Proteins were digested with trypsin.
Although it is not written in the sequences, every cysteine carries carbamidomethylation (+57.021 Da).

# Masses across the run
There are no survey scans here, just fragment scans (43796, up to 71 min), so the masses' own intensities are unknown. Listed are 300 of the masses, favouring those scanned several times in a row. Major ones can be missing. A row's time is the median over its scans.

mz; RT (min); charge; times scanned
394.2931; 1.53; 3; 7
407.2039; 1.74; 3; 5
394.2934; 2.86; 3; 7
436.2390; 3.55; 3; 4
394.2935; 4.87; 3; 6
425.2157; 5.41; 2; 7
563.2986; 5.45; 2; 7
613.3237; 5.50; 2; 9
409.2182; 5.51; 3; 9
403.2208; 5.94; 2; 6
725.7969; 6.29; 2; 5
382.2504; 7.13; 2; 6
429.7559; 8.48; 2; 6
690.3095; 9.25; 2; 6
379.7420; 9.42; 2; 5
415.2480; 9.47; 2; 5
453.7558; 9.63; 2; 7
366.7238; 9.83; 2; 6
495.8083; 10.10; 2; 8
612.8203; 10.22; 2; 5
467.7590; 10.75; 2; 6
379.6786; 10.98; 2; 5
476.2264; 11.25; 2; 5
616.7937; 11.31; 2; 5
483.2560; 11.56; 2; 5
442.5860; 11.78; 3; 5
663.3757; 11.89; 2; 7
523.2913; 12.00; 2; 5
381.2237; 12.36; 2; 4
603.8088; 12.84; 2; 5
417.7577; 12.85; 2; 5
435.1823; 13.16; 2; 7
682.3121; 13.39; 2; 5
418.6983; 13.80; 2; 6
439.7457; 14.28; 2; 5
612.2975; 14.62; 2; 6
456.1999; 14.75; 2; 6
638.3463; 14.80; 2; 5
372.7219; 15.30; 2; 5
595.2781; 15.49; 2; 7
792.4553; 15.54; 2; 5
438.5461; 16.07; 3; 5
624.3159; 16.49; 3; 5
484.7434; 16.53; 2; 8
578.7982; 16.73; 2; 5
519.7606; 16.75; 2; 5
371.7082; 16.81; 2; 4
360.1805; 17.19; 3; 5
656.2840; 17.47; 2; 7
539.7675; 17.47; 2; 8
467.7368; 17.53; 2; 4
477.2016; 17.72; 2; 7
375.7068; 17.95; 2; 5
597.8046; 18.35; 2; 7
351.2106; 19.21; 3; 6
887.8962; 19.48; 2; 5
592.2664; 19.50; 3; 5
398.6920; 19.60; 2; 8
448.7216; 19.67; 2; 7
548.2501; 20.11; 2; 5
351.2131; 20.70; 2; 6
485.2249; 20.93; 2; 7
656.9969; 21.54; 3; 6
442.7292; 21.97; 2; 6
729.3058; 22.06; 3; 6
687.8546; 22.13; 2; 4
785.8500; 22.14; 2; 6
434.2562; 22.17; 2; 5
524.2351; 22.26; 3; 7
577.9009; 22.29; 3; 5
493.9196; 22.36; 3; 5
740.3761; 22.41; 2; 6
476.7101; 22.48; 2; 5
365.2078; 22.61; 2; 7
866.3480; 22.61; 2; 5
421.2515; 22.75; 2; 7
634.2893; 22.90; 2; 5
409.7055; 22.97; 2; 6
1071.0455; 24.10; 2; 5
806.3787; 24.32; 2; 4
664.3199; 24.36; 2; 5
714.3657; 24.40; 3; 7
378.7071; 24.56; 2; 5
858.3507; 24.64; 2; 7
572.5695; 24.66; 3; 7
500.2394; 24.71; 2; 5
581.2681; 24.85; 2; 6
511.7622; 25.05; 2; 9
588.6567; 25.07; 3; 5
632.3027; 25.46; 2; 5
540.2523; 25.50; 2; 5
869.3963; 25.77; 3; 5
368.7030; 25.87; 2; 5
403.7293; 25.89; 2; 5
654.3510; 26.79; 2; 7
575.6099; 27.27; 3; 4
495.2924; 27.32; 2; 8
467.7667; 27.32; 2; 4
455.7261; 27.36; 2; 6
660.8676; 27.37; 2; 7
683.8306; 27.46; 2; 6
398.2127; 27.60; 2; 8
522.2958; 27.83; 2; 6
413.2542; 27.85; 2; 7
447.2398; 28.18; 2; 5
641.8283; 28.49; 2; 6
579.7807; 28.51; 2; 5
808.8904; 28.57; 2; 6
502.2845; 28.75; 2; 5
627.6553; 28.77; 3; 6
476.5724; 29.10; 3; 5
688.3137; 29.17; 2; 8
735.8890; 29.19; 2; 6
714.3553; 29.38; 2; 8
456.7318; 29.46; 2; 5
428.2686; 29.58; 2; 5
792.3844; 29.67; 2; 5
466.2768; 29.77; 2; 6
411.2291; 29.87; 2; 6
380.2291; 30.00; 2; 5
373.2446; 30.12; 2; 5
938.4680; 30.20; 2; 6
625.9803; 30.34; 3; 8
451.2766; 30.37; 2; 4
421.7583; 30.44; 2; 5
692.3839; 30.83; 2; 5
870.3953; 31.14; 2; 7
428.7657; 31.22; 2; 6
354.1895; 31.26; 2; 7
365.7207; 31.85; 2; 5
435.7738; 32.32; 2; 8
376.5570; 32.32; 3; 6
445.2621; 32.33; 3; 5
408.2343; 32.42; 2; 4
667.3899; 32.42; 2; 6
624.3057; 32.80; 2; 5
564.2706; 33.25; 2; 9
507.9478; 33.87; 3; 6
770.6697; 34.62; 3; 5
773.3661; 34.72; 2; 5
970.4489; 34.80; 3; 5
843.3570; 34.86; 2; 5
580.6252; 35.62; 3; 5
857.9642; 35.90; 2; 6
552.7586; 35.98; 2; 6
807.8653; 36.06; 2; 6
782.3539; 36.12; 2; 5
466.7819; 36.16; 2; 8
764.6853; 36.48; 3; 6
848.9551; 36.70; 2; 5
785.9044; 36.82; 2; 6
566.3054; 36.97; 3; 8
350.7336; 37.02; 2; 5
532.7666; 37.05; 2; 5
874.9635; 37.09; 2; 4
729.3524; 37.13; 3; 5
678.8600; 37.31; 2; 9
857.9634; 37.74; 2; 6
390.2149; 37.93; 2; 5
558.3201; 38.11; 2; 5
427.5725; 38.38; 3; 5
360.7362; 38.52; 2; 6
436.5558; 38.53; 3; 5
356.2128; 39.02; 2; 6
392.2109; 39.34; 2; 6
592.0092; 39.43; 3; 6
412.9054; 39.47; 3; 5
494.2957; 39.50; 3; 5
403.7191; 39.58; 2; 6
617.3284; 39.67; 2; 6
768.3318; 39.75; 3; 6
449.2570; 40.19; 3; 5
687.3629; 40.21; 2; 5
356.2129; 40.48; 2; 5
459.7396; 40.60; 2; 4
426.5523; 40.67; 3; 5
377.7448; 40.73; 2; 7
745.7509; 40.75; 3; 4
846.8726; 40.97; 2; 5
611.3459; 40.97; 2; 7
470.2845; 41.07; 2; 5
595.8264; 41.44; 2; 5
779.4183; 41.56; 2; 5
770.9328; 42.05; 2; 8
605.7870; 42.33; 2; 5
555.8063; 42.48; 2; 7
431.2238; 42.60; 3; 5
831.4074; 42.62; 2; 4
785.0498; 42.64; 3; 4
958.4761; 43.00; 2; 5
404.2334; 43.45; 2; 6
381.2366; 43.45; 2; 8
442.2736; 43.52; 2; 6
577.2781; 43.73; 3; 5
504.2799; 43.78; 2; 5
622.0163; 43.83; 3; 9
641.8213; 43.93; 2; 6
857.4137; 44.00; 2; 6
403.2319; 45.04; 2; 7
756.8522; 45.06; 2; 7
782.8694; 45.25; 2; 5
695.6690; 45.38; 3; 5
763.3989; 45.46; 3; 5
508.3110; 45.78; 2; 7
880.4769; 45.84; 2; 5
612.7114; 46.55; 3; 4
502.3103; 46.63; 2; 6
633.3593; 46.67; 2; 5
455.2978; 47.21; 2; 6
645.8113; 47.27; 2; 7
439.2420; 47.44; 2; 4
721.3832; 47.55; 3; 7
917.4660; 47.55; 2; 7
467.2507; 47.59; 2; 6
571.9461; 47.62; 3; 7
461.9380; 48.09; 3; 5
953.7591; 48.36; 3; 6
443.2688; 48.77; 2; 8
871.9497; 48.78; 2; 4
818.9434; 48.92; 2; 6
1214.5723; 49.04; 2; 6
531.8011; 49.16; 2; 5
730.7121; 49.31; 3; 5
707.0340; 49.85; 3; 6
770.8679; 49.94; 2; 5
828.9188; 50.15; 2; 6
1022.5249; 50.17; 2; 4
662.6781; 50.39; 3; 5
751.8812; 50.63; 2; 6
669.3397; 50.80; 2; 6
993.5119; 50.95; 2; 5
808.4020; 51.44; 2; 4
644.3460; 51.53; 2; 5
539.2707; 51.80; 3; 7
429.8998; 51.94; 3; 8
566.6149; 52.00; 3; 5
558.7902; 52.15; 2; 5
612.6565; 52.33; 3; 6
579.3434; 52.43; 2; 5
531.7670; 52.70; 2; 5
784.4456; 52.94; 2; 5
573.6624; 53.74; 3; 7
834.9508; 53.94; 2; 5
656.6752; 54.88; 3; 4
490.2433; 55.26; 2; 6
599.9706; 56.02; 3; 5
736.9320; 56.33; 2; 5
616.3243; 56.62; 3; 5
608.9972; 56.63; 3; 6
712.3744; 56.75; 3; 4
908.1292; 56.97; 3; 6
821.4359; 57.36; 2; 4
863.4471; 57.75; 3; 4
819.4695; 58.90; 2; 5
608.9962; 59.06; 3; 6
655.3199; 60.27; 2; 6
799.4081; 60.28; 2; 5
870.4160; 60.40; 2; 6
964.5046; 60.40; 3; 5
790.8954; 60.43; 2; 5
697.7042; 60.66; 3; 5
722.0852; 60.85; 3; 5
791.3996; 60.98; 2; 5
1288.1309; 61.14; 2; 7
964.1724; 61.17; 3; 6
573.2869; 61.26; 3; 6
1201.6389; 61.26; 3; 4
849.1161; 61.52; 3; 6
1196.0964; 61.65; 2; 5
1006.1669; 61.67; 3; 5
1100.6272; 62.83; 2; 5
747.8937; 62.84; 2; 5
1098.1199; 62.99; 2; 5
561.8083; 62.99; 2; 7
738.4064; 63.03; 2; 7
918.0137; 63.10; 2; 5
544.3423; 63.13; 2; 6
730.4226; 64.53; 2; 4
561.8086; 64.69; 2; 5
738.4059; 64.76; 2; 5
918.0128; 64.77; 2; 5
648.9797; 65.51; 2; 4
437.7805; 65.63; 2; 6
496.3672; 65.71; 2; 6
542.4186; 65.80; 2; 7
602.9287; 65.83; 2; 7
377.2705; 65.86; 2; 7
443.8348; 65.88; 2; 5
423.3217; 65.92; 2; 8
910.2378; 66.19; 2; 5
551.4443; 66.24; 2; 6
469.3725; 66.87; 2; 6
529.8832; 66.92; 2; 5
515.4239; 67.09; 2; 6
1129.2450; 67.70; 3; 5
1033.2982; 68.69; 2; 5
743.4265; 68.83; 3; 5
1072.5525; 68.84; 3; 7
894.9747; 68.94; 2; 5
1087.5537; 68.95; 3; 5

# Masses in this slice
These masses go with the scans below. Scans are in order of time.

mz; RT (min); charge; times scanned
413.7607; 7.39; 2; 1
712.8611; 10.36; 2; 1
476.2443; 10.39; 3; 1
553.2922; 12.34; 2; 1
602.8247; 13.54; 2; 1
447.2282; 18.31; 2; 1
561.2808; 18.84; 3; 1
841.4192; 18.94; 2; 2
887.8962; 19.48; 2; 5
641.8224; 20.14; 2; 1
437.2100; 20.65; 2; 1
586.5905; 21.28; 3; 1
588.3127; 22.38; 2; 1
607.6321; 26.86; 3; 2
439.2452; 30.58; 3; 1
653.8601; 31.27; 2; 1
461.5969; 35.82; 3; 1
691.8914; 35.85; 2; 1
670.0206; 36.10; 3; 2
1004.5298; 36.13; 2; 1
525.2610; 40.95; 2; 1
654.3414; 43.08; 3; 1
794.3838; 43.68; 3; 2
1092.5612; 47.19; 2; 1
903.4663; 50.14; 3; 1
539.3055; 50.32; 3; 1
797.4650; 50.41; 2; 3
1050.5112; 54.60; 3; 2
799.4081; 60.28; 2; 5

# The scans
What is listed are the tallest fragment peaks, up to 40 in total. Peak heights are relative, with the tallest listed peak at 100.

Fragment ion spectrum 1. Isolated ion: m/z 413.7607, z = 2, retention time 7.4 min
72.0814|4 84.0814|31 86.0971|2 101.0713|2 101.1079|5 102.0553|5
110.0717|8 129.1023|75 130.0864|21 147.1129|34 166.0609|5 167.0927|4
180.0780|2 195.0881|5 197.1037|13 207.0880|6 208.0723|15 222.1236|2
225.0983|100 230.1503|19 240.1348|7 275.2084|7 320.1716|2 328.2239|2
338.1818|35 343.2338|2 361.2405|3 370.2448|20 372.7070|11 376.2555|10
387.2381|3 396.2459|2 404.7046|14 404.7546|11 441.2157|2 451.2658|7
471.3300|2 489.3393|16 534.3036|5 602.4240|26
Top candidate: SHILTKK
Reliability: 99%
Fragment ions:
ion	m/z
immonium K-NH3	84.0814
immonium L/I	86.0971
immonium K	101.1079
immonium H	110.0717
y1-H2O	129.1023
y1-NH3	130.0864
y1	147.1129
a2	197.1037
b2-H2O	207.0880
b2	225.0983
internal-TK	230.1503
y2	275.2084
b3-H2O	320.1716
internal-ILT	328.2239
b3	338.1818
internal-LTK	343.2338
y6-H2O++	361.2405
y6++	370.2448
y3	376.2555
precursor-H2O++	404.7546
b4	451.2658
y4-H2O	471.3300
y4	489.3393
b5-H2O	534.3036
y5	602.4240

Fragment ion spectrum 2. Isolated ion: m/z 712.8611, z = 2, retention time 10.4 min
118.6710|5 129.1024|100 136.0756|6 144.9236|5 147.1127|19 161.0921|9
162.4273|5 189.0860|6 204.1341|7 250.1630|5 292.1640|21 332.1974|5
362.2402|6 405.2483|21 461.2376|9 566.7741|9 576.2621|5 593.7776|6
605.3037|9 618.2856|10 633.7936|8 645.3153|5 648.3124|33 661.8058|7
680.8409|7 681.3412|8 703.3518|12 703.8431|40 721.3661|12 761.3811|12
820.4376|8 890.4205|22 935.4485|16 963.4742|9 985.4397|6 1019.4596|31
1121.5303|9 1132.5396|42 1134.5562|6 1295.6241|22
Top candidate: KYIEEGKDEQGK isolated at M+1
Reliability: 99%
Fragment ions:
ion	m/z
y1-H2O	129.1024
immonium Y	136.0756
y1	147.1127
y2	204.1341
b2	292.1640
y3	332.1974
b3	405.2483
y4	461.2376
y10++	566.7741
y5	576.2621
b5-H2O	645.3153
y11++	648.3124
precursor-H2O++	703.3518
precursor-NH3++	703.8431
y7	761.3811
y8	890.4205
b8	963.4742
y9	1019.4596
y10	1132.5396
y11	1295.6241

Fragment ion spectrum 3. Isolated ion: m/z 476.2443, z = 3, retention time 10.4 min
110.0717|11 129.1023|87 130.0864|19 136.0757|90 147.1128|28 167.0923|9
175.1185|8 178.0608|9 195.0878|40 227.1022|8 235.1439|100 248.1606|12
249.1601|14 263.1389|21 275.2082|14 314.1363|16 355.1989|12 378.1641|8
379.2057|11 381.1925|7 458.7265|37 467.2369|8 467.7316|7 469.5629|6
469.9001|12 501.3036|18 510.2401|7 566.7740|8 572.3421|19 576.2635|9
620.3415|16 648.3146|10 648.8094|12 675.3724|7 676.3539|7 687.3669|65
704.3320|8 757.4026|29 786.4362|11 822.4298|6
Top candidate: KYIEEGKDEQGK isolated at M+3
Reliability: 95%
Fragment ions:
ion	m/z
y1-H2O	129.1023
y1-NH3	130.0864
immonium Y	136.0757
y1	147.1128
y7++	381.1925
precursor-NH3+++	469.5629
precursor-NH3+++ 13C	469.9001
y9++	510.2401
y10++	566.7740
y5	576.2635
y11++	648.3146

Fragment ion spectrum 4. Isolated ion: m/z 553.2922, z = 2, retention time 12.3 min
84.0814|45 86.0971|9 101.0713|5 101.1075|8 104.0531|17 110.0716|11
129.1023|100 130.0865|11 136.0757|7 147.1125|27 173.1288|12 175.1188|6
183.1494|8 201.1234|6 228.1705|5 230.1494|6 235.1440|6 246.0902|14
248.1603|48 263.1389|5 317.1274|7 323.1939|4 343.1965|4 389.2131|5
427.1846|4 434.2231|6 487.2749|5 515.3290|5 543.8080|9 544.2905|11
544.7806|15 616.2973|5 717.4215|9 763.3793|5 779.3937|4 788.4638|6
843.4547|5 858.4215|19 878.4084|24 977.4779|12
Top candidate: KVDETVADTK
Reliability: 99%
Fragment ions:
ion	m/z
immonium K-NH3	84.0814
a1	101.1075
y1-H2O	129.1023
y1-NH3	130.0865
y1	147.1125
b2	228.1705
y2-H2O	230.1494
y2	248.1603
b3	343.1965
y4	434.2231
precursor-NH3++	544.7806
y7	763.3793
b8	858.4215
y8	878.4084
y9	977.4779

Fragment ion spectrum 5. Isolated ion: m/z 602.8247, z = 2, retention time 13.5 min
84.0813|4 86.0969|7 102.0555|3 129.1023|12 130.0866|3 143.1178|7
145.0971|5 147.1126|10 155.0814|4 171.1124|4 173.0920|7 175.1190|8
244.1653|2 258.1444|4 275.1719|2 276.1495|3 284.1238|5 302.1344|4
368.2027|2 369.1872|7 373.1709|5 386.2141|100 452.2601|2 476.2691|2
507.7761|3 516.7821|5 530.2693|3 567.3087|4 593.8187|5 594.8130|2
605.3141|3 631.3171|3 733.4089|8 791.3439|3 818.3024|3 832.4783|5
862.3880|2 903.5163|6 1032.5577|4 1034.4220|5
Top candidate: ATEAVKETVEK
Reliability: 99%
Fragment ions:
ion	m/z
immonium K-NH3	84.0813
immonium E	102.0555
y1-H2O	129.1023
y1-NH3	130.0866
a2	145.0971
y1	147.1126
b2-H2O	155.0814
b2	173.0920
y2-H2O	258.1444
b3-H2O	284.1238
b3	302.1344
b4	373.1709
y8++	452.2601
y4	476.2691
y9-H2O++	507.7761
y9++	516.7821
y10++	567.3087
precursor-H2O++	593.8187
y5	605.3141
y6	733.4089
y7	832.4783
y8	903.5163
y9	1032.5577

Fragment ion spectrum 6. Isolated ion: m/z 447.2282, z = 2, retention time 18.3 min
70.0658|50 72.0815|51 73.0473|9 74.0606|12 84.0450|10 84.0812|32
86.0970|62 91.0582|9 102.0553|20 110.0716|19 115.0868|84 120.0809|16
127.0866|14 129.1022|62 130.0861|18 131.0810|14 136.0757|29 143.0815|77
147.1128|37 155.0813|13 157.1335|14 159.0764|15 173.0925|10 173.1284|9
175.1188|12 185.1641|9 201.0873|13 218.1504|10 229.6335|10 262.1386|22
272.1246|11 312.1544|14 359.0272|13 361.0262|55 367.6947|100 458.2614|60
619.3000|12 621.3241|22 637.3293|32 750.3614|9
Top candidate: TGPGGTGFAK isolated at M+1
Reliability: 70%
Fragment ions:
ion	m/z
immonium P	70.0658
a1	74.0606
immonium K-NH3	84.0812
immonium F	120.0809
y1-H2O	129.1022
y1-NH3	130.0861
a2	131.0810
y1	147.1128
b2	159.0764
y2	218.1504
y8++	367.6947
y7	637.3293

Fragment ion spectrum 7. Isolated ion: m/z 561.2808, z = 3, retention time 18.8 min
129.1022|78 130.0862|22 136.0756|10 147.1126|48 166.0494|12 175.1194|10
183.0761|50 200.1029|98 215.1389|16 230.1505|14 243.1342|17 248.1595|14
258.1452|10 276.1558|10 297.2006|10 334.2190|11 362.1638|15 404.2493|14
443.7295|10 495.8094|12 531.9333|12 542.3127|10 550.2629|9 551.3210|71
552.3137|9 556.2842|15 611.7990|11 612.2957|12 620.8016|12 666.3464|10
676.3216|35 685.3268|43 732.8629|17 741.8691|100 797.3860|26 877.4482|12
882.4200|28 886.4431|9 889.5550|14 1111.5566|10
Top candidate: AQIEETKSEFDKEK
Reliability: 99%
Fragment ions:
ion	m/z
y1-H2O	129.1022
y1-NH3	130.0862
y1	147.1126
b2-NH3	183.0761
b2	200.1029
internal-IE-CO	215.1389
internal-TK	230.1505
internal-IE	243.1342
y2-H2O	258.1452
y2	276.1558
y3	404.2493
y9++	556.2842
y10-H2O++	611.7990
y10-NH3++	612.2957
y10++	620.8016
y5	666.3464
y11-H2O++	676.3216
y11++	685.3268
y12-H2O++	732.8629
y12++	741.8691
y13-NH3++	797.3860
y7	882.4200
y9	1111.5566

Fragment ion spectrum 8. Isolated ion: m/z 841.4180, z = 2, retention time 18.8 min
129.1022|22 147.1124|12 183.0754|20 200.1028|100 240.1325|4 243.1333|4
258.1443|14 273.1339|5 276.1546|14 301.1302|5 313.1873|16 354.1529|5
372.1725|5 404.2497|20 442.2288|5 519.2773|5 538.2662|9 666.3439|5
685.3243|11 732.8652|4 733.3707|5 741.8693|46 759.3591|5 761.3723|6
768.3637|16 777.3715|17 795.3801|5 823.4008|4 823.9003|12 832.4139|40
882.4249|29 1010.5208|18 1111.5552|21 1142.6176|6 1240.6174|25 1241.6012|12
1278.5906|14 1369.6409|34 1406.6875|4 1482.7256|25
The same neutral mass as scan 7, in a different charge state and at about the same time. Shared peaks include that scan's y1, y2, y3, y5, y7, y9, y11++ and y12++.
Top candidate: AQIEETKSEFDKEK
Reliability: 99%
Fragment ions:
ion	m/z
y1-H2O	129.1022
y1	147.1124
b2-NH3	183.0754
b2	200.1028
internal-IE	243.1333
y2-H2O	258.1443
y2	276.1546
b3	313.1873
y3	404.2497
b4	442.2288
y4	519.2773
y5	666.3439
y11++	685.3243
y12-H2O++	732.8652
y12-H2O++ 13C	733.3707
y12++	741.8693
b13-H2O++	759.3591
b13++	768.3637
y6-H2O	777.3715
y6	795.3801
precursor-H2O++	832.4139
y7	882.4249
y8	1010.5208
y9	1111.5552
y10	1240.6174
b11	1278.5906
y11	1369.6409
b12	1406.6875
y12	1482.7256

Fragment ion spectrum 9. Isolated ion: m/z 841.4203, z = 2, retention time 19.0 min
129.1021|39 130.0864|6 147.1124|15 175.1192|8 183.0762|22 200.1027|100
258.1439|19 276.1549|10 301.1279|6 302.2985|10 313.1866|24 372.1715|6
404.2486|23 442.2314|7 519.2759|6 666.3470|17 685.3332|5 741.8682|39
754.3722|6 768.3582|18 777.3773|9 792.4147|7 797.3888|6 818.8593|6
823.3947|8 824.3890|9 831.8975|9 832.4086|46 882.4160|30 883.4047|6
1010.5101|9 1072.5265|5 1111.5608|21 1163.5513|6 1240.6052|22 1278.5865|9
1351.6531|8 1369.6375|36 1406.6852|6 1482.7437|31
The same precursor as scan 8 and at about the same time. Recurring here: that scan's y7, y8, y9, y10, y11, y11++, y12 and y12++.
Top candidate: AQIEETKSEFDKEK
Reliability: 99%
Fragment ions:
ion	m/z
y1-H2O	129.1021
y1-NH3	130.0864
y1	147.1124
b2-NH3	183.0762
b2	200.1027
y2-H2O	258.1439
y2	276.1549
b3	313.1866
y3	404.2486
b4	442.2314
y4	519.2759
y5	666.3470
y11++	685.3332
y12++	741.8682
b13++	768.3582
y6-H2O	777.3773
y13-NH3++	797.3888
precursor-H2O++	832.4086
y7	882.4160
y8	1010.5101
y9	1111.5608
b10	1163.5513
y10	1240.6052
b11	1278.5865
y11-H2O	1351.6531
y11	1369.6375
b12	1406.6852
y12	1482.7437

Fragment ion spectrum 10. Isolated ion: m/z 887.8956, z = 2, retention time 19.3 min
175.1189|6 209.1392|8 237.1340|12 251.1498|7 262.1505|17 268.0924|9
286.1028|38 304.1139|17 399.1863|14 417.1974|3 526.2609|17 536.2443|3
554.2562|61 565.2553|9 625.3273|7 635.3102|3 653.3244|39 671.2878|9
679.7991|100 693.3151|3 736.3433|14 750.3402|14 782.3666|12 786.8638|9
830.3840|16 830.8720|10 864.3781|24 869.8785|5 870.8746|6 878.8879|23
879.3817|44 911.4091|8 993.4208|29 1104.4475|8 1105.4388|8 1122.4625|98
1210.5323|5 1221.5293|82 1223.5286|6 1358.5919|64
Top candidate: DSTIHVEENGQSSESR
Reliability: 99%
Fragment ions:
ion	m/z
y1	175.1189
internal-HV-CO	209.1392
internal-HV	237.1340
internal-IH	251.1498
y2	262.1505
b3-H2O	286.1028
b3	304.1139
b4-H2O	399.1863
b4	417.1974
a5	526.2609
b5-H2O	536.2443
b5	554.2562
y5	565.2553
a6	625.3273
b6-H2O	635.3102
b6	653.3244
y12-NH3++	671.2878
y12++	679.7991
y6	693.3151
y13++	736.3433
y7	750.3402
b7	782.3666
y14++	786.8638
y15++	830.3840
y8	864.3781
precursor-H2O++	878.8879
precursor-NH3++	879.3817
b8	911.4091
y9	993.4208
y10-H2O	1104.4475
y10-NH3	1105.4388
y10	1122.4625
b11	1210.5323
y11	1221.5293
y12	1358.5919

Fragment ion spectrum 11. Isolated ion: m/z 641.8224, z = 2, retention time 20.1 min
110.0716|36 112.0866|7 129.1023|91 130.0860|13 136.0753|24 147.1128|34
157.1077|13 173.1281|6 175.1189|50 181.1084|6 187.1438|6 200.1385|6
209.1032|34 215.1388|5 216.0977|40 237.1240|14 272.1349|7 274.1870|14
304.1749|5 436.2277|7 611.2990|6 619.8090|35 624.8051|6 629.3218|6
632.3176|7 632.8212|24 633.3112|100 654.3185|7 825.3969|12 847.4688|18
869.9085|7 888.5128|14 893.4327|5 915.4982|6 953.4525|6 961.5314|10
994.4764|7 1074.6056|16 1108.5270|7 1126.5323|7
Top candidate: RETLETYTNR
Reliability: 99%
Fragment ions:
ion	m/z
immonium R-NH3	112.0866
immonium Y	136.0753
y1-H2O	157.1077
y1	175.1189
y2-NH3	272.1349
b5	629.3218
precursor-H2O++	632.8212
precursor-NH3++	633.3112
y5	654.3185
b7	893.4327
b8	994.4764
b9	1108.5270
y9	1126.5323

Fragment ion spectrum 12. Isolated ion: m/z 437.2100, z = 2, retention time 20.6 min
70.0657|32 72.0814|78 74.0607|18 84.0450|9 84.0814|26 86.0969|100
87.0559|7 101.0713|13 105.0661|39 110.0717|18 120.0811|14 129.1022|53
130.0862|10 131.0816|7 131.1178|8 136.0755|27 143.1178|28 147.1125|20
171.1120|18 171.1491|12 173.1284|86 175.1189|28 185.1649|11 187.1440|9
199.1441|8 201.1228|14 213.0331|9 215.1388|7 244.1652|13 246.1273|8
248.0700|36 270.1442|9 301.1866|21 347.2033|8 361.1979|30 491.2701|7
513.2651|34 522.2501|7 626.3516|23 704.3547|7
Top candidate: SCLPDGPK
Reliability: 50%
Alternatives: SCIPDGPK - 50%
Mass alone cannot separate the I and L versions.
Fragment ions, taking the likeliest candidate:
ion	m/z
immonium P	70.0657
immonium K-NH3	84.0814
immonium L/I	86.0969
y1-H2O	129.1022
y1-NH3	130.0862
y1	147.1125
y2	244.1652
b2	248.0700
y3	301.1866
y5	513.2651
y6	626.3516

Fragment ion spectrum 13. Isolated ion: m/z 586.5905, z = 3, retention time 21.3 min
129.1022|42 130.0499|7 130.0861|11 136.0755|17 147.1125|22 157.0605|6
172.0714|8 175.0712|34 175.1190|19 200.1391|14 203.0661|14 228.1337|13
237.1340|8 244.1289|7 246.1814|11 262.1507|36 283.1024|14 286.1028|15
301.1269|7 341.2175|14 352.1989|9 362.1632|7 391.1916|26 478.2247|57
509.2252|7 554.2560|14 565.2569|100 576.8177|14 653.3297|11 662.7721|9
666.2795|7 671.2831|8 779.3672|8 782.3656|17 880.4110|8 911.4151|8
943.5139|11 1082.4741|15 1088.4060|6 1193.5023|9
Relative to scan 10, this peptide measures about 17.03 Da lighter. The peaks in common include scan 10's b5, b6, b7, b8, y1, y2 and y5. Shifted by that mass, divided by the ion's charge: that scan's b11 to 1193.5023, y12++ to 671.2831.
Top candidate: DSTIHVEENGQ[Ammonia-loss]SSESR
Reliability: 50%
Alternatives: DSTIHVEEN[Ammonia-loss]GQSSESR - 40%
Localization is not certain.
Fragment ions, taking the likeliest candidate:
ion	m/z
internal-NG	172.0714
a2	175.0712
y1	175.1190
b2	203.0661
internal-HV	237.1340
y2	262.1507
internal-NGQ[Ammonia-loss]	283.1024
b3-H2O	286.1028
internal-TIH	352.1989
y3	391.1916
y4	478.2247
b5	554.2560
y5	565.2569
b6	653.3297
y12-NH3++	662.7721
y12++	671.2831
b7	782.3656
b8	911.4151
b10	1082.4741
y10-NH3	1088.4060
b11	1193.5023

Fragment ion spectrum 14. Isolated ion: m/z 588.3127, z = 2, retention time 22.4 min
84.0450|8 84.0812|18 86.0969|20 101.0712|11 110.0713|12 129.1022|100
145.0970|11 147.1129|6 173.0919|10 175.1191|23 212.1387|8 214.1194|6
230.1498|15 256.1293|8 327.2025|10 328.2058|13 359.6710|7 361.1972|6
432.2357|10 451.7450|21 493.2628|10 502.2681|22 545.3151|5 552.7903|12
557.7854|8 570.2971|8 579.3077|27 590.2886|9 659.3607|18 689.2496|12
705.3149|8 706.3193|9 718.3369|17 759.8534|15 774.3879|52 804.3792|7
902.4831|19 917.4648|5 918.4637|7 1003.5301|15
Top candidate: ATTKDNLAWR
Reliability: 99%
Fragment ions:
ion	m/z
immonium K-NH3	84.0812
immonium L/I	86.0969
a2	145.0970
b2	173.0919
y1	175.1191
internal-TK-H2O	212.1387
internal-TK	230.1498
b3-H2O	256.1293
y2	361.1972
y3	432.2357
y7++	451.7450
y8-H2O++	493.2628
y8++	502.2681
y4	545.3151
y9++	552.7903
precursor-H2O++	579.3077
y5	659.3607
y6	774.3879
y7	902.4831
y8	1003.5301

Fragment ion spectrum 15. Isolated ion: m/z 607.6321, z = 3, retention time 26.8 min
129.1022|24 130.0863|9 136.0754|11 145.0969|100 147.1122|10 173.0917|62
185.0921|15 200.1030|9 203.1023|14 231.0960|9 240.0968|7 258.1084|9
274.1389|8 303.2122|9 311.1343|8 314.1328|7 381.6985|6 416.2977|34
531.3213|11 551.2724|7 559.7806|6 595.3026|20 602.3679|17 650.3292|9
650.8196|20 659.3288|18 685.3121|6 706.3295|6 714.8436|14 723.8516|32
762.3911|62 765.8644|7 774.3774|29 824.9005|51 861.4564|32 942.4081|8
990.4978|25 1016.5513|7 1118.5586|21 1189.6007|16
Top candidate: TATTEQAQEVCADIRK
Reliability: 99%
Fragment ions:
ion	m/z
y1-H2O	129.1022
y1-NH3	130.0863
a2	145.0969
y1	147.1122
b2	173.0917
internal-TT-H2O	185.0921
internal-QA	200.1030
internal-TT	203.1023
internal-TE	231.0960
internal-EQ-H2O	240.0968
internal-EQ	258.1084
b3	274.1389
y2	303.2122
y6++	381.6985
y3	416.2977
y4	531.3213
y9-NH3++	551.2724
y9++	559.7806
y10++	595.3026
y5	602.3679
y11-H2O++	650.3292
y11-NH3++	650.8196
y11++	659.3288
b7-H2O	685.3121
y12-H2O++	714.8436
y12++	723.8516
y6	762.3911
y13-NH3++	765.8644
y13++	774.3774
y14++	824.9005
y7	861.4564
b9-H2O	942.4081
y8	990.4978
y9	1118.5586
y10	1189.6007

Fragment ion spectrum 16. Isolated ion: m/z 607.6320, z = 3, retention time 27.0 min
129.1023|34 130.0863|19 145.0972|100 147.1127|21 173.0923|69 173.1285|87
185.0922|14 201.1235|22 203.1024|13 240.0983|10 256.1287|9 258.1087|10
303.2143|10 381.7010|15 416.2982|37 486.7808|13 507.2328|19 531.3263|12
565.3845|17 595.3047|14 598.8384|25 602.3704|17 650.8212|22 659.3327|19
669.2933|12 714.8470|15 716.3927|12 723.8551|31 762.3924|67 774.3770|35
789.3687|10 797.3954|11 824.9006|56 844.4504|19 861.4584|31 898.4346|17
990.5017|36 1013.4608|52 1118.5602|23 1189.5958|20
Same precursor as scan 15 and at about the same time. Shared peaks include scan 15's y8, y9, y10, y10++, y11++, y12++, y13++ and y14++.
Top candidate: TATTEQAQEVCADIRK
Reliability: 99%
Fragment ions:
ion	m/z
y1-H2O	129.1023
y1-NH3	130.0863
a2	145.0972
y1	147.1127
b2	173.0923
internal-TT-H2O	185.0922
internal-TT	203.1024
internal-EQ-H2O	240.0983
b3-H2O	256.1287
internal-EQ	258.1087
y2	303.2143
y6++	381.7010
y3	416.2982
y4	531.3263
y10++	595.3047
y11-NH3++	650.8212
y11++	659.3327
y12-H2O++	714.8470
y12++	723.8551
y6	762.3924
y13++	774.3770
y14++	824.9006
y7	861.4584
y8	990.5017
y9	1118.5602
y10	1189.5958

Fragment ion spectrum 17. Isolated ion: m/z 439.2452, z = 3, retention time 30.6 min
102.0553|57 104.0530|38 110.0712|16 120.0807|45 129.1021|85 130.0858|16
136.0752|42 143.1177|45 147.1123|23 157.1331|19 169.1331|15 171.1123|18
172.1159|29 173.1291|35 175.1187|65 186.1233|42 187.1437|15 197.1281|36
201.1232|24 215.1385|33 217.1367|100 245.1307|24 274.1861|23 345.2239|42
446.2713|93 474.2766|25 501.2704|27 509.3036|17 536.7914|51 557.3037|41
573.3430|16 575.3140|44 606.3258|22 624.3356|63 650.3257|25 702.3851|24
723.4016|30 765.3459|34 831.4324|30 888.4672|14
Top candidate: ELGKVDVETAVR
Reliability: 99%
Fragment ions:
ion	m/z
a1	102.0553
y1	175.1187
a2	215.1385
y2	274.1861
y3	345.2239
y4	446.2713
b5-H2O	509.3036
y5-H2O	557.3037
y5	575.3140
b6-H2O	624.3356
b7-H2O	723.4016
Likely also present: MLAGLEEVNKGR [z=3] - b2 245.1307, y4 474.2766, y5 573.3430, y6 702.3851, y7 831.4324

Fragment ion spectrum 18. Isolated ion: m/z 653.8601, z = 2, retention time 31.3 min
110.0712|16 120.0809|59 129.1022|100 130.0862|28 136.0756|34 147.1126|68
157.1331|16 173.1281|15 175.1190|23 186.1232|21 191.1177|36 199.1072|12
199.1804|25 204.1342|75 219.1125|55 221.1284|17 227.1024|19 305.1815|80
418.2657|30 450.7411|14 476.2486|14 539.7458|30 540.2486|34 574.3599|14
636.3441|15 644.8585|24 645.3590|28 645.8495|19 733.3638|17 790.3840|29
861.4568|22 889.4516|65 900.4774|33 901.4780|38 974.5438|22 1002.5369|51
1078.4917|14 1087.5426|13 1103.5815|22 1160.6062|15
Top candidate: NRGLYEGVLTGK
Reliability: 99%
Fragment ions:
ion	m/z
y1-H2O	129.1022
y1-NH3	130.0862
immonium Y	136.0756
y1	147.1126
y2-H2O	186.1232
y2	204.1342
y3	305.1815
y4	418.2657
y6	574.3599
precursor-H2O++	644.8585
precursor-H2O++ 13C	645.3590
b6	733.3638
b7	790.3840
a8	861.4568
b8	889.4516
a9	974.5438
b9	1002.5369
b10	1103.5815
b11	1160.6062

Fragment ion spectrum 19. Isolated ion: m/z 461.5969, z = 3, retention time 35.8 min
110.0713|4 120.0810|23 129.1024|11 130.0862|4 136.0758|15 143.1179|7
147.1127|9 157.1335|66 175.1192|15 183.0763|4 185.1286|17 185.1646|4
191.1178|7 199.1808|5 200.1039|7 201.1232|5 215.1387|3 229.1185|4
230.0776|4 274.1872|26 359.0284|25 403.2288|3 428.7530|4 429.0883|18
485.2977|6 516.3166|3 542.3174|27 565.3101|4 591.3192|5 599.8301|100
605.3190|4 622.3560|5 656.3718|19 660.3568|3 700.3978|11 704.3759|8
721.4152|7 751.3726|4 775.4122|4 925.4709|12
Top candidate: ALDNIRPSLEVR
Reliability: 99%
Fragment ions:
ion	m/z
a2	157.1335
y1	175.1192
b2	185.1286
internal-SL	201.1232
internal-LD	229.1185
internal-DN	230.0776
y2	274.1872
y3	403.2288
y7++	428.7530
y8++	485.2977
y4	516.3166
y9++	542.3174
y10-NH3++	591.3192
y10++	599.8301
y11++	656.3718
y6	700.3978

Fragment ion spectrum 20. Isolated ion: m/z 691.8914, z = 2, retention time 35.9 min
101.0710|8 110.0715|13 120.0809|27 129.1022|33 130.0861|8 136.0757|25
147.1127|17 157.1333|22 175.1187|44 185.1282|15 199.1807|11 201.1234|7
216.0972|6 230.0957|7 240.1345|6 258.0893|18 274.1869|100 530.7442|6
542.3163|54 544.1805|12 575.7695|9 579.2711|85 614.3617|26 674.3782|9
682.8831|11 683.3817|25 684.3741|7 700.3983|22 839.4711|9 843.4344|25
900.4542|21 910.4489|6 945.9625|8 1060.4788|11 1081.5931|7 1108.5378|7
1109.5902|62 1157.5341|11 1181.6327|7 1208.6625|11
The same neutral mass as scan 19, at another charge and at about the same time. Recurring here: scan 19's b2, y1, y2, y6 and y9++.
Top candidate: ALDNIRPSLEVR
Reliability: 90%
Fragment ions:
ion	m/z
a2	157.1333
y1	175.1187
b2	185.1282
internal-SL	201.1234
y2	274.1869
y9++	542.3163
precursor-H2O++	682.8831
b6	683.3817
y6	700.3983
y7-NH3	839.4711
a10	1081.5931
b10	1109.5902
y10-NH3	1181.6327
b11	1208.6625

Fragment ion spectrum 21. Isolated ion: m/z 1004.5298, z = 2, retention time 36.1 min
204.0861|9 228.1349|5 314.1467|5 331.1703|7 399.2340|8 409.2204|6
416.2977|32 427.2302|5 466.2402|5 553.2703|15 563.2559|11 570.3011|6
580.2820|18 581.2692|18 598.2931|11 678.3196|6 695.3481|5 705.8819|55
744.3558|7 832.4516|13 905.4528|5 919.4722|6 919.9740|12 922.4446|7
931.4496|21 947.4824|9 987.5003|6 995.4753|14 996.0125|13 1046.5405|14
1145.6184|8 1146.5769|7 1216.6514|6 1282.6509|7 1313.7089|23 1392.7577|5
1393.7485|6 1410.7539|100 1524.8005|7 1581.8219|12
Top candidate: GIGAGAGNPPAVVDETADIRK
Reliability: 99%
Fragment ions:
ion	m/z
b3	228.1349
a6	399.2340
b6-H2O	409.2204
y3	416.2977
b6	427.2302
b7-H2O	466.2402
a8	570.3011
b8-H2O	580.2820
b8-NH3	581.2692
b8	598.2931
b9-NH3	678.3196
b9	695.3481
y13++	705.8819
y7	832.4516
y19++	919.4722
y19++ 13C	919.9740
y8	947.4824
precursor-NH3++	996.0125
y9	1046.5405
y10	1145.6184
y11	1216.6514
y12	1313.7089
y13-H2O	1392.7577
y13	1410.7539
y14	1524.8005
y15	1581.8219

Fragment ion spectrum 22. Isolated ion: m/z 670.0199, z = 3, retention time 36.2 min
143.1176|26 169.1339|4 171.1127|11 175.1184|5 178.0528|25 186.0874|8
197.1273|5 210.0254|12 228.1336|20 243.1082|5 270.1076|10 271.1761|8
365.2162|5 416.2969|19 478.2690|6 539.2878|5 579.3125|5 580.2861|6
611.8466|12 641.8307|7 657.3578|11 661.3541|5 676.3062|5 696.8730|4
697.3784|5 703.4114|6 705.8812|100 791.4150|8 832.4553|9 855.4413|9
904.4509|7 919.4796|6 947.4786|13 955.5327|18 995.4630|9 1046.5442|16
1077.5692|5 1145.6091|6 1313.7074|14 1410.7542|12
Same neutral mass as scan 21, at another charge and at about the same time. Recurring here: that scan's y7, y8, y9, y10, y12, y13, y13++ and y19++.
Top candidate: GIGAGAGNPPAVVDETADIRK
Reliability: 99%
Fragment ions:
ion	m/z
a2	143.1176
b2	171.1127
internal-GAG	186.0874
b3	228.1336
internal-AGN	243.1082
internal-PPAV	365.2162
y3	416.2969
internal-PPAVVD	579.3125
b8-H2O	580.2861
y12++	657.3578
y13-H2O++	696.8730
y13-NH3++	697.3784
y6	703.4114
y13++	705.8812
y15++	791.4150
y7	832.4553
y17++	855.4413
y19++	919.4796
y8	947.4786
y9	1046.5442
y10	1145.6091
y12	1313.7074
y13	1410.7542

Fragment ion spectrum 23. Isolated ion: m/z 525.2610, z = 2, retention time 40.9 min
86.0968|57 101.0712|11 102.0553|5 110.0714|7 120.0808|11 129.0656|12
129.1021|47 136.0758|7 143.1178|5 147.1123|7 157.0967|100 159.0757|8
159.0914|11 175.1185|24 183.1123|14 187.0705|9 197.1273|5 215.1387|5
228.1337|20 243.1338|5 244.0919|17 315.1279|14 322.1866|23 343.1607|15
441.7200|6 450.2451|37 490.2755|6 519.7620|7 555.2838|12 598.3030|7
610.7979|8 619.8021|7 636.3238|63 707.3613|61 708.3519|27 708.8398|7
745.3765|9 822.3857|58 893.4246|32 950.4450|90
Top candidate: VGADAWQFR
Reliability: 99%
Fragment ions:
ion	m/z
immonium Q	101.0712
immonium F	120.0808
internal-GA	129.0656
a2	129.1021
b2	157.0967
internal-AD-CO	159.0757
immonium W	159.0914
y1	175.1185
internal-AD	187.0705
b3	228.1337
internal-GAD	244.0919
internal-GADA	315.1279
y2	322.1866
b4	343.1607
y3	450.2451
y4	636.3238
y5	707.3613
y6	822.3857
y7	893.4246
y8	950.4450

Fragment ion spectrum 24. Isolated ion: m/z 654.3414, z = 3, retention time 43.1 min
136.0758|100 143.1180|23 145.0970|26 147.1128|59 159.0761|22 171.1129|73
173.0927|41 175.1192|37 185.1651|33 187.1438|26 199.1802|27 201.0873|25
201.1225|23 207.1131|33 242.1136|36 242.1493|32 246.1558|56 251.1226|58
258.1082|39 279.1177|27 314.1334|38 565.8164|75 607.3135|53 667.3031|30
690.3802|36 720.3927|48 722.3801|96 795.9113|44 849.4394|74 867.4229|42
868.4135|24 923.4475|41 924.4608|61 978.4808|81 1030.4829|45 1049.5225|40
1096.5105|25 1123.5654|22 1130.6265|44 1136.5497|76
Top candidate: IGAEFPTDPKEQLM[Oxidation]GAIK
Reliability: 90%
Fragment ions:
ion	m/z
a2	143.1180
y1	147.1128
b2	171.1129
b3	242.1493
internal-GAE	258.1082
internal-PTD	314.1334
y10++	565.8164
y13-CH4SO++	690.3802
y13++	722.3801
y14++	795.9113
y17++	924.4608
y10	1130.6265

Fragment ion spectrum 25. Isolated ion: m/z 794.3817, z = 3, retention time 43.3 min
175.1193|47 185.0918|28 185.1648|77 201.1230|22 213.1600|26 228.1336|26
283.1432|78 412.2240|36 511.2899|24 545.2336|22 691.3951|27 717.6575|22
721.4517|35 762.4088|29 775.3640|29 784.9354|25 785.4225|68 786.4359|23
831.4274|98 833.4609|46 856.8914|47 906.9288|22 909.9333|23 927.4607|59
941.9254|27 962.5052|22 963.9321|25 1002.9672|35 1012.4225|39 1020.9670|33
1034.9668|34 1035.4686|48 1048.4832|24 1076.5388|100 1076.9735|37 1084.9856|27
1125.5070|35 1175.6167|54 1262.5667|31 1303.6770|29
Top candidate: LVQNDVYTSVHIEEYEAESR
Reliability: 90%
Fragment ions:
ion	m/z
y1	175.1193
a2	185.1648
b2	213.1600
y13++	775.3640
y14++	856.8914
y16++	963.9321
y8	1012.4225
y17++	1020.9670
y18++	1084.9856
y9	1125.5070
y10	1262.5667

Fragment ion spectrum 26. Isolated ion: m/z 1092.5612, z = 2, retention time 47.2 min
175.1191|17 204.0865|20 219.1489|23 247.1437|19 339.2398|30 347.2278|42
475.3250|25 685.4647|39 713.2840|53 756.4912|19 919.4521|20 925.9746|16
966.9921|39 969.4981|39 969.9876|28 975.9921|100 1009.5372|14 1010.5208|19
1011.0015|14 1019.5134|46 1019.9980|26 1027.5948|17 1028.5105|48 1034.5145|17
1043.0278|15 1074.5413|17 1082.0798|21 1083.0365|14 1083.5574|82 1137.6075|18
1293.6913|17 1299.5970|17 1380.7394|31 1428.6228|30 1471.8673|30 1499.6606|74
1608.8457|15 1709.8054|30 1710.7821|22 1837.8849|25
Top candidate: VFSNGADLSGVTEEAPLKLSK plus a sodium ion in place of a proton (+21.982 Da), site not determined
Reliability: 90%
Fragment ions:
ion	m/z
a2	219.1489
b2	247.1437
internal-PLK	339.2398
y3	347.2278
y4	475.3250
y6	685.4647
y7	756.4912
b18++	919.4521
y18++	925.9746
b19-H2O++	966.9921
y19++	969.4981
b19++	975.9921
b20-H2O++	1010.5208
b20-NH3++	1011.0015
b20++	1019.5134
y20-NH3++	1034.5145
y20++	1043.0278
precursor-H2O++	1083.5574
y10	1137.6075
y12	1293.6913
b13	1299.5970
y13	1380.7394
b14	1428.6228
b15	1499.6606
y15	1608.8457
b17	1709.8054
b18	1837.8849

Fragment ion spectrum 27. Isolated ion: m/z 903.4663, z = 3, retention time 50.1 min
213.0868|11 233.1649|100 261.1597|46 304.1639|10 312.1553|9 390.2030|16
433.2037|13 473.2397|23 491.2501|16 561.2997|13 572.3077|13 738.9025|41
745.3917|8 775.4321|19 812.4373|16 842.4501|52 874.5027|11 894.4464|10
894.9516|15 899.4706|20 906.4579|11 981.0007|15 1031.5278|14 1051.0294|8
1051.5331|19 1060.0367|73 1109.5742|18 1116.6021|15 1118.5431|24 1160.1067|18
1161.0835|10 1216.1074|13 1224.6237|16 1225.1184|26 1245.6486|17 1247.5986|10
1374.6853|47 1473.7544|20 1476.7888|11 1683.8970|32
Top candidate: FIETVGTYNPLVEENQVTLKEER
Reliability: 99%
Fragment ions:
ion	m/z
a2	233.1649
b2	261.1597
y2	304.1639
b3	390.2030
y3	433.2037
b4-H2O	473.2397
b4	491.2501
y4	561.2997
b5-H2O	572.3077
y6	775.4321
y14++	842.4501
y7	874.5027
y15++	899.4706
y16++	981.0007
y17++	1031.5278
y18-H2O++	1051.0294
y18-NH3++	1051.5331
y18++	1060.0367
y19++	1109.5742
y9	1116.6021
y20++	1160.1067
y21-NH3++	1216.1074
y21++	1224.6237
y21++ 13C	1225.1184
y10	1245.6486
y11	1374.6853
y12	1473.7544
y14	1683.8970

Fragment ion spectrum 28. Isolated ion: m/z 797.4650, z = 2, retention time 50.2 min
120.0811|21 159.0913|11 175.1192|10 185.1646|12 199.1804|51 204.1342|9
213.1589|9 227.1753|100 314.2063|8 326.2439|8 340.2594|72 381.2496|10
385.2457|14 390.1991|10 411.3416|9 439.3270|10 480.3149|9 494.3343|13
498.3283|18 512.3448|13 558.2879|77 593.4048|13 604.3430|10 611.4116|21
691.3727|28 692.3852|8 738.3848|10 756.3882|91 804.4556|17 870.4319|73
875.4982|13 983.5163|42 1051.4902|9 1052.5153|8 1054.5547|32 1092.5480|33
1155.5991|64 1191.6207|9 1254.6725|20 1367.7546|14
Top candidate: LILVTAINPTPAGEGK
Reliability: 99%
Fragment ions:
ion	m/z
internal-LV-CO	185.1646
a2	199.1804
y2	204.1342
internal-LV	213.1589
b2	227.1753
internal-LVT	314.2063
internal-ILV	326.2439
b3	340.2594
internal-LVTA	385.2457
y4	390.1991
b4	439.3270
y6	558.2879
b6-H2O	593.4048
b6	611.4116
y8-H2O	738.3848
y8	756.3882
y9	870.4319
y10	983.5163
y11	1054.5547
y12	1155.5991
y13	1254.6725
y14	1367.7546

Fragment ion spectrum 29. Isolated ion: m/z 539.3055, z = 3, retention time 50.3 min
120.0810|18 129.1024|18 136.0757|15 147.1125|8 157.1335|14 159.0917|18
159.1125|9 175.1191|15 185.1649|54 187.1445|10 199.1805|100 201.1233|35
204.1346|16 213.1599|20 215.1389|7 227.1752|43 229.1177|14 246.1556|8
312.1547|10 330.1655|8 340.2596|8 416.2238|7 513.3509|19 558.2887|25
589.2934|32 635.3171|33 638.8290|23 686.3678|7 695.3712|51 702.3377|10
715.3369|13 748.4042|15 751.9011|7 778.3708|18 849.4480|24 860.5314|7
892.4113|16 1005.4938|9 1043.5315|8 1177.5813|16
Top candidate: no reliable match

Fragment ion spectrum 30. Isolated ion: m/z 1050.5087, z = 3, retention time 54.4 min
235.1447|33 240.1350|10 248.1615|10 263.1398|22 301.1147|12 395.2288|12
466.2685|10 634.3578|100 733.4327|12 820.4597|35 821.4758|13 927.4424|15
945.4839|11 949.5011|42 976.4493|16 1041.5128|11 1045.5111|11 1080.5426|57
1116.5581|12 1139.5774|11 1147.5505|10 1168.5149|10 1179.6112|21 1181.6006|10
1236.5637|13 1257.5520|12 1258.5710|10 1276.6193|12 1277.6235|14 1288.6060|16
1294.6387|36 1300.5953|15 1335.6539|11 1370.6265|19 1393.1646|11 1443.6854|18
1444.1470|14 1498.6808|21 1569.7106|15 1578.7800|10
Top candidate: VYTDDSAAYRDIQAGNLDVMESVPAAFTK isolated at M+2
Reliability: 98%
Fragment ions:
ion	m/z
a2	235.1447
internal-PAA	240.1350
y2	248.1615
b2	263.1398
y3	395.2288
y4	466.2685
y6	634.3578
y7	733.4327
y8	820.4597
b17++	927.4424
y9	949.5011
b18-NH3++	976.4493
y10	1080.5426
y11	1179.6112
b11	1257.5520
y12-H2O	1276.6193
y12-H2O 13C	1277.6235
y12	1294.6387
b12	1370.6265
b13	1498.6808
b14	1569.7106
y15	1578.7800

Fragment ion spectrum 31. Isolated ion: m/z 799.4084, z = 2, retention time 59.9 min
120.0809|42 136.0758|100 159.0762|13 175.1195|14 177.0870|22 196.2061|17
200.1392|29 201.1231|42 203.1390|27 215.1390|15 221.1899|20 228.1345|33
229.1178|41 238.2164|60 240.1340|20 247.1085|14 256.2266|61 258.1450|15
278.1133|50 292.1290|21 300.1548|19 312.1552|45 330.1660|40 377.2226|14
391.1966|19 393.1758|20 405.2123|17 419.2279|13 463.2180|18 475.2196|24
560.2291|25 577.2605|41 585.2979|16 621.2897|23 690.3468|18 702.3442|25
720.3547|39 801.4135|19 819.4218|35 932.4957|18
Top candidate: DLTYQVVLGEYNLA
Reliability: 99%
Fragment ions:
ion	m/z
immonium Y	136.0758
internal-QV-CO	200.1392
a2	201.1231
y2	203.1390
internal-LT	215.1390
internal-QV	228.1345
b2	229.1178
internal-YN	278.1133
internal-YQ	292.1290
y3-NH3	300.1548
b3-H2O	312.1552
b3	330.1660
internal-YQV	391.1966
internal-TYQ	393.1758
y4-NH3	463.2180
b4-H2O	475.2196
b5	621.2897
b6-H2O	702.3442
b6	720.3547
b7-H2O	801.4135
b7	819.4218
b8	932.4957

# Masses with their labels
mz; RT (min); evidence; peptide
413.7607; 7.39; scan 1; SHILTKK
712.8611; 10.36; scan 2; KYIEEGKDEQGK isolated at M+1
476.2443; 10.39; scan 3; KYIEEGKDEQGK isolated at M+3
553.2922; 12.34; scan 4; KVDETVADTK
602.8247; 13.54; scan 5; ATEAVKETVEK
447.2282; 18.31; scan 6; TGPGGTGFAK isolated at M+1 (uncertain)
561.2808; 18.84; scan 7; AQIEETKSEFDKEK
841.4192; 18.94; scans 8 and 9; AQIEETKSEFDKEK
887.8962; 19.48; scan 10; DSTIHVEENGQSSESR
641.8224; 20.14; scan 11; RETLETYTNR
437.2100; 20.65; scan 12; SCLPDGPK (I or L uncertain)
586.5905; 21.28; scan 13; DSTIHVEENGQ[Ammonia-loss]SSESR (site uncertain)
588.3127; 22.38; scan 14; ATTKDNLAWR
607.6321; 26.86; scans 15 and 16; TATTEQAQEVCADIRK
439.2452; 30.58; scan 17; ELGKVDVETAVR
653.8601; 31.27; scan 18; NRGLYEGVLTGK
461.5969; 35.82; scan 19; ALDNIRPSLEVR
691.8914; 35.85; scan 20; ALDNIRPSLEVR
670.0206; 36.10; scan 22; GIGAGAGNPPAVVDETADIRK
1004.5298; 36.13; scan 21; GIGAGAGNPPAVVDETADIRK
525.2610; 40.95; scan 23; VGADAWQFR
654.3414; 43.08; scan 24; IGAEFPTDPKEQLM[Oxidation]GAIK
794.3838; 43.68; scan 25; LVQNDVYTSVHIEEYEAESR
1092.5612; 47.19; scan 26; VFSNGADLSGVTEEAPLKLSK with a sodium ion in place of a proton (+21.982 Da) (unlocalised)
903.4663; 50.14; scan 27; FIETVGTYNPLVEENQVTLKEER
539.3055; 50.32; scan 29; unknown
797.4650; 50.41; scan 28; LILVTAINPTPAGEGK
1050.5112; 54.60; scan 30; VYTDDSAAYRDIQAGNLDVMESVPAAFTK isolated at M+2
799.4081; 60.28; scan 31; DLTYQVVLGEYNLA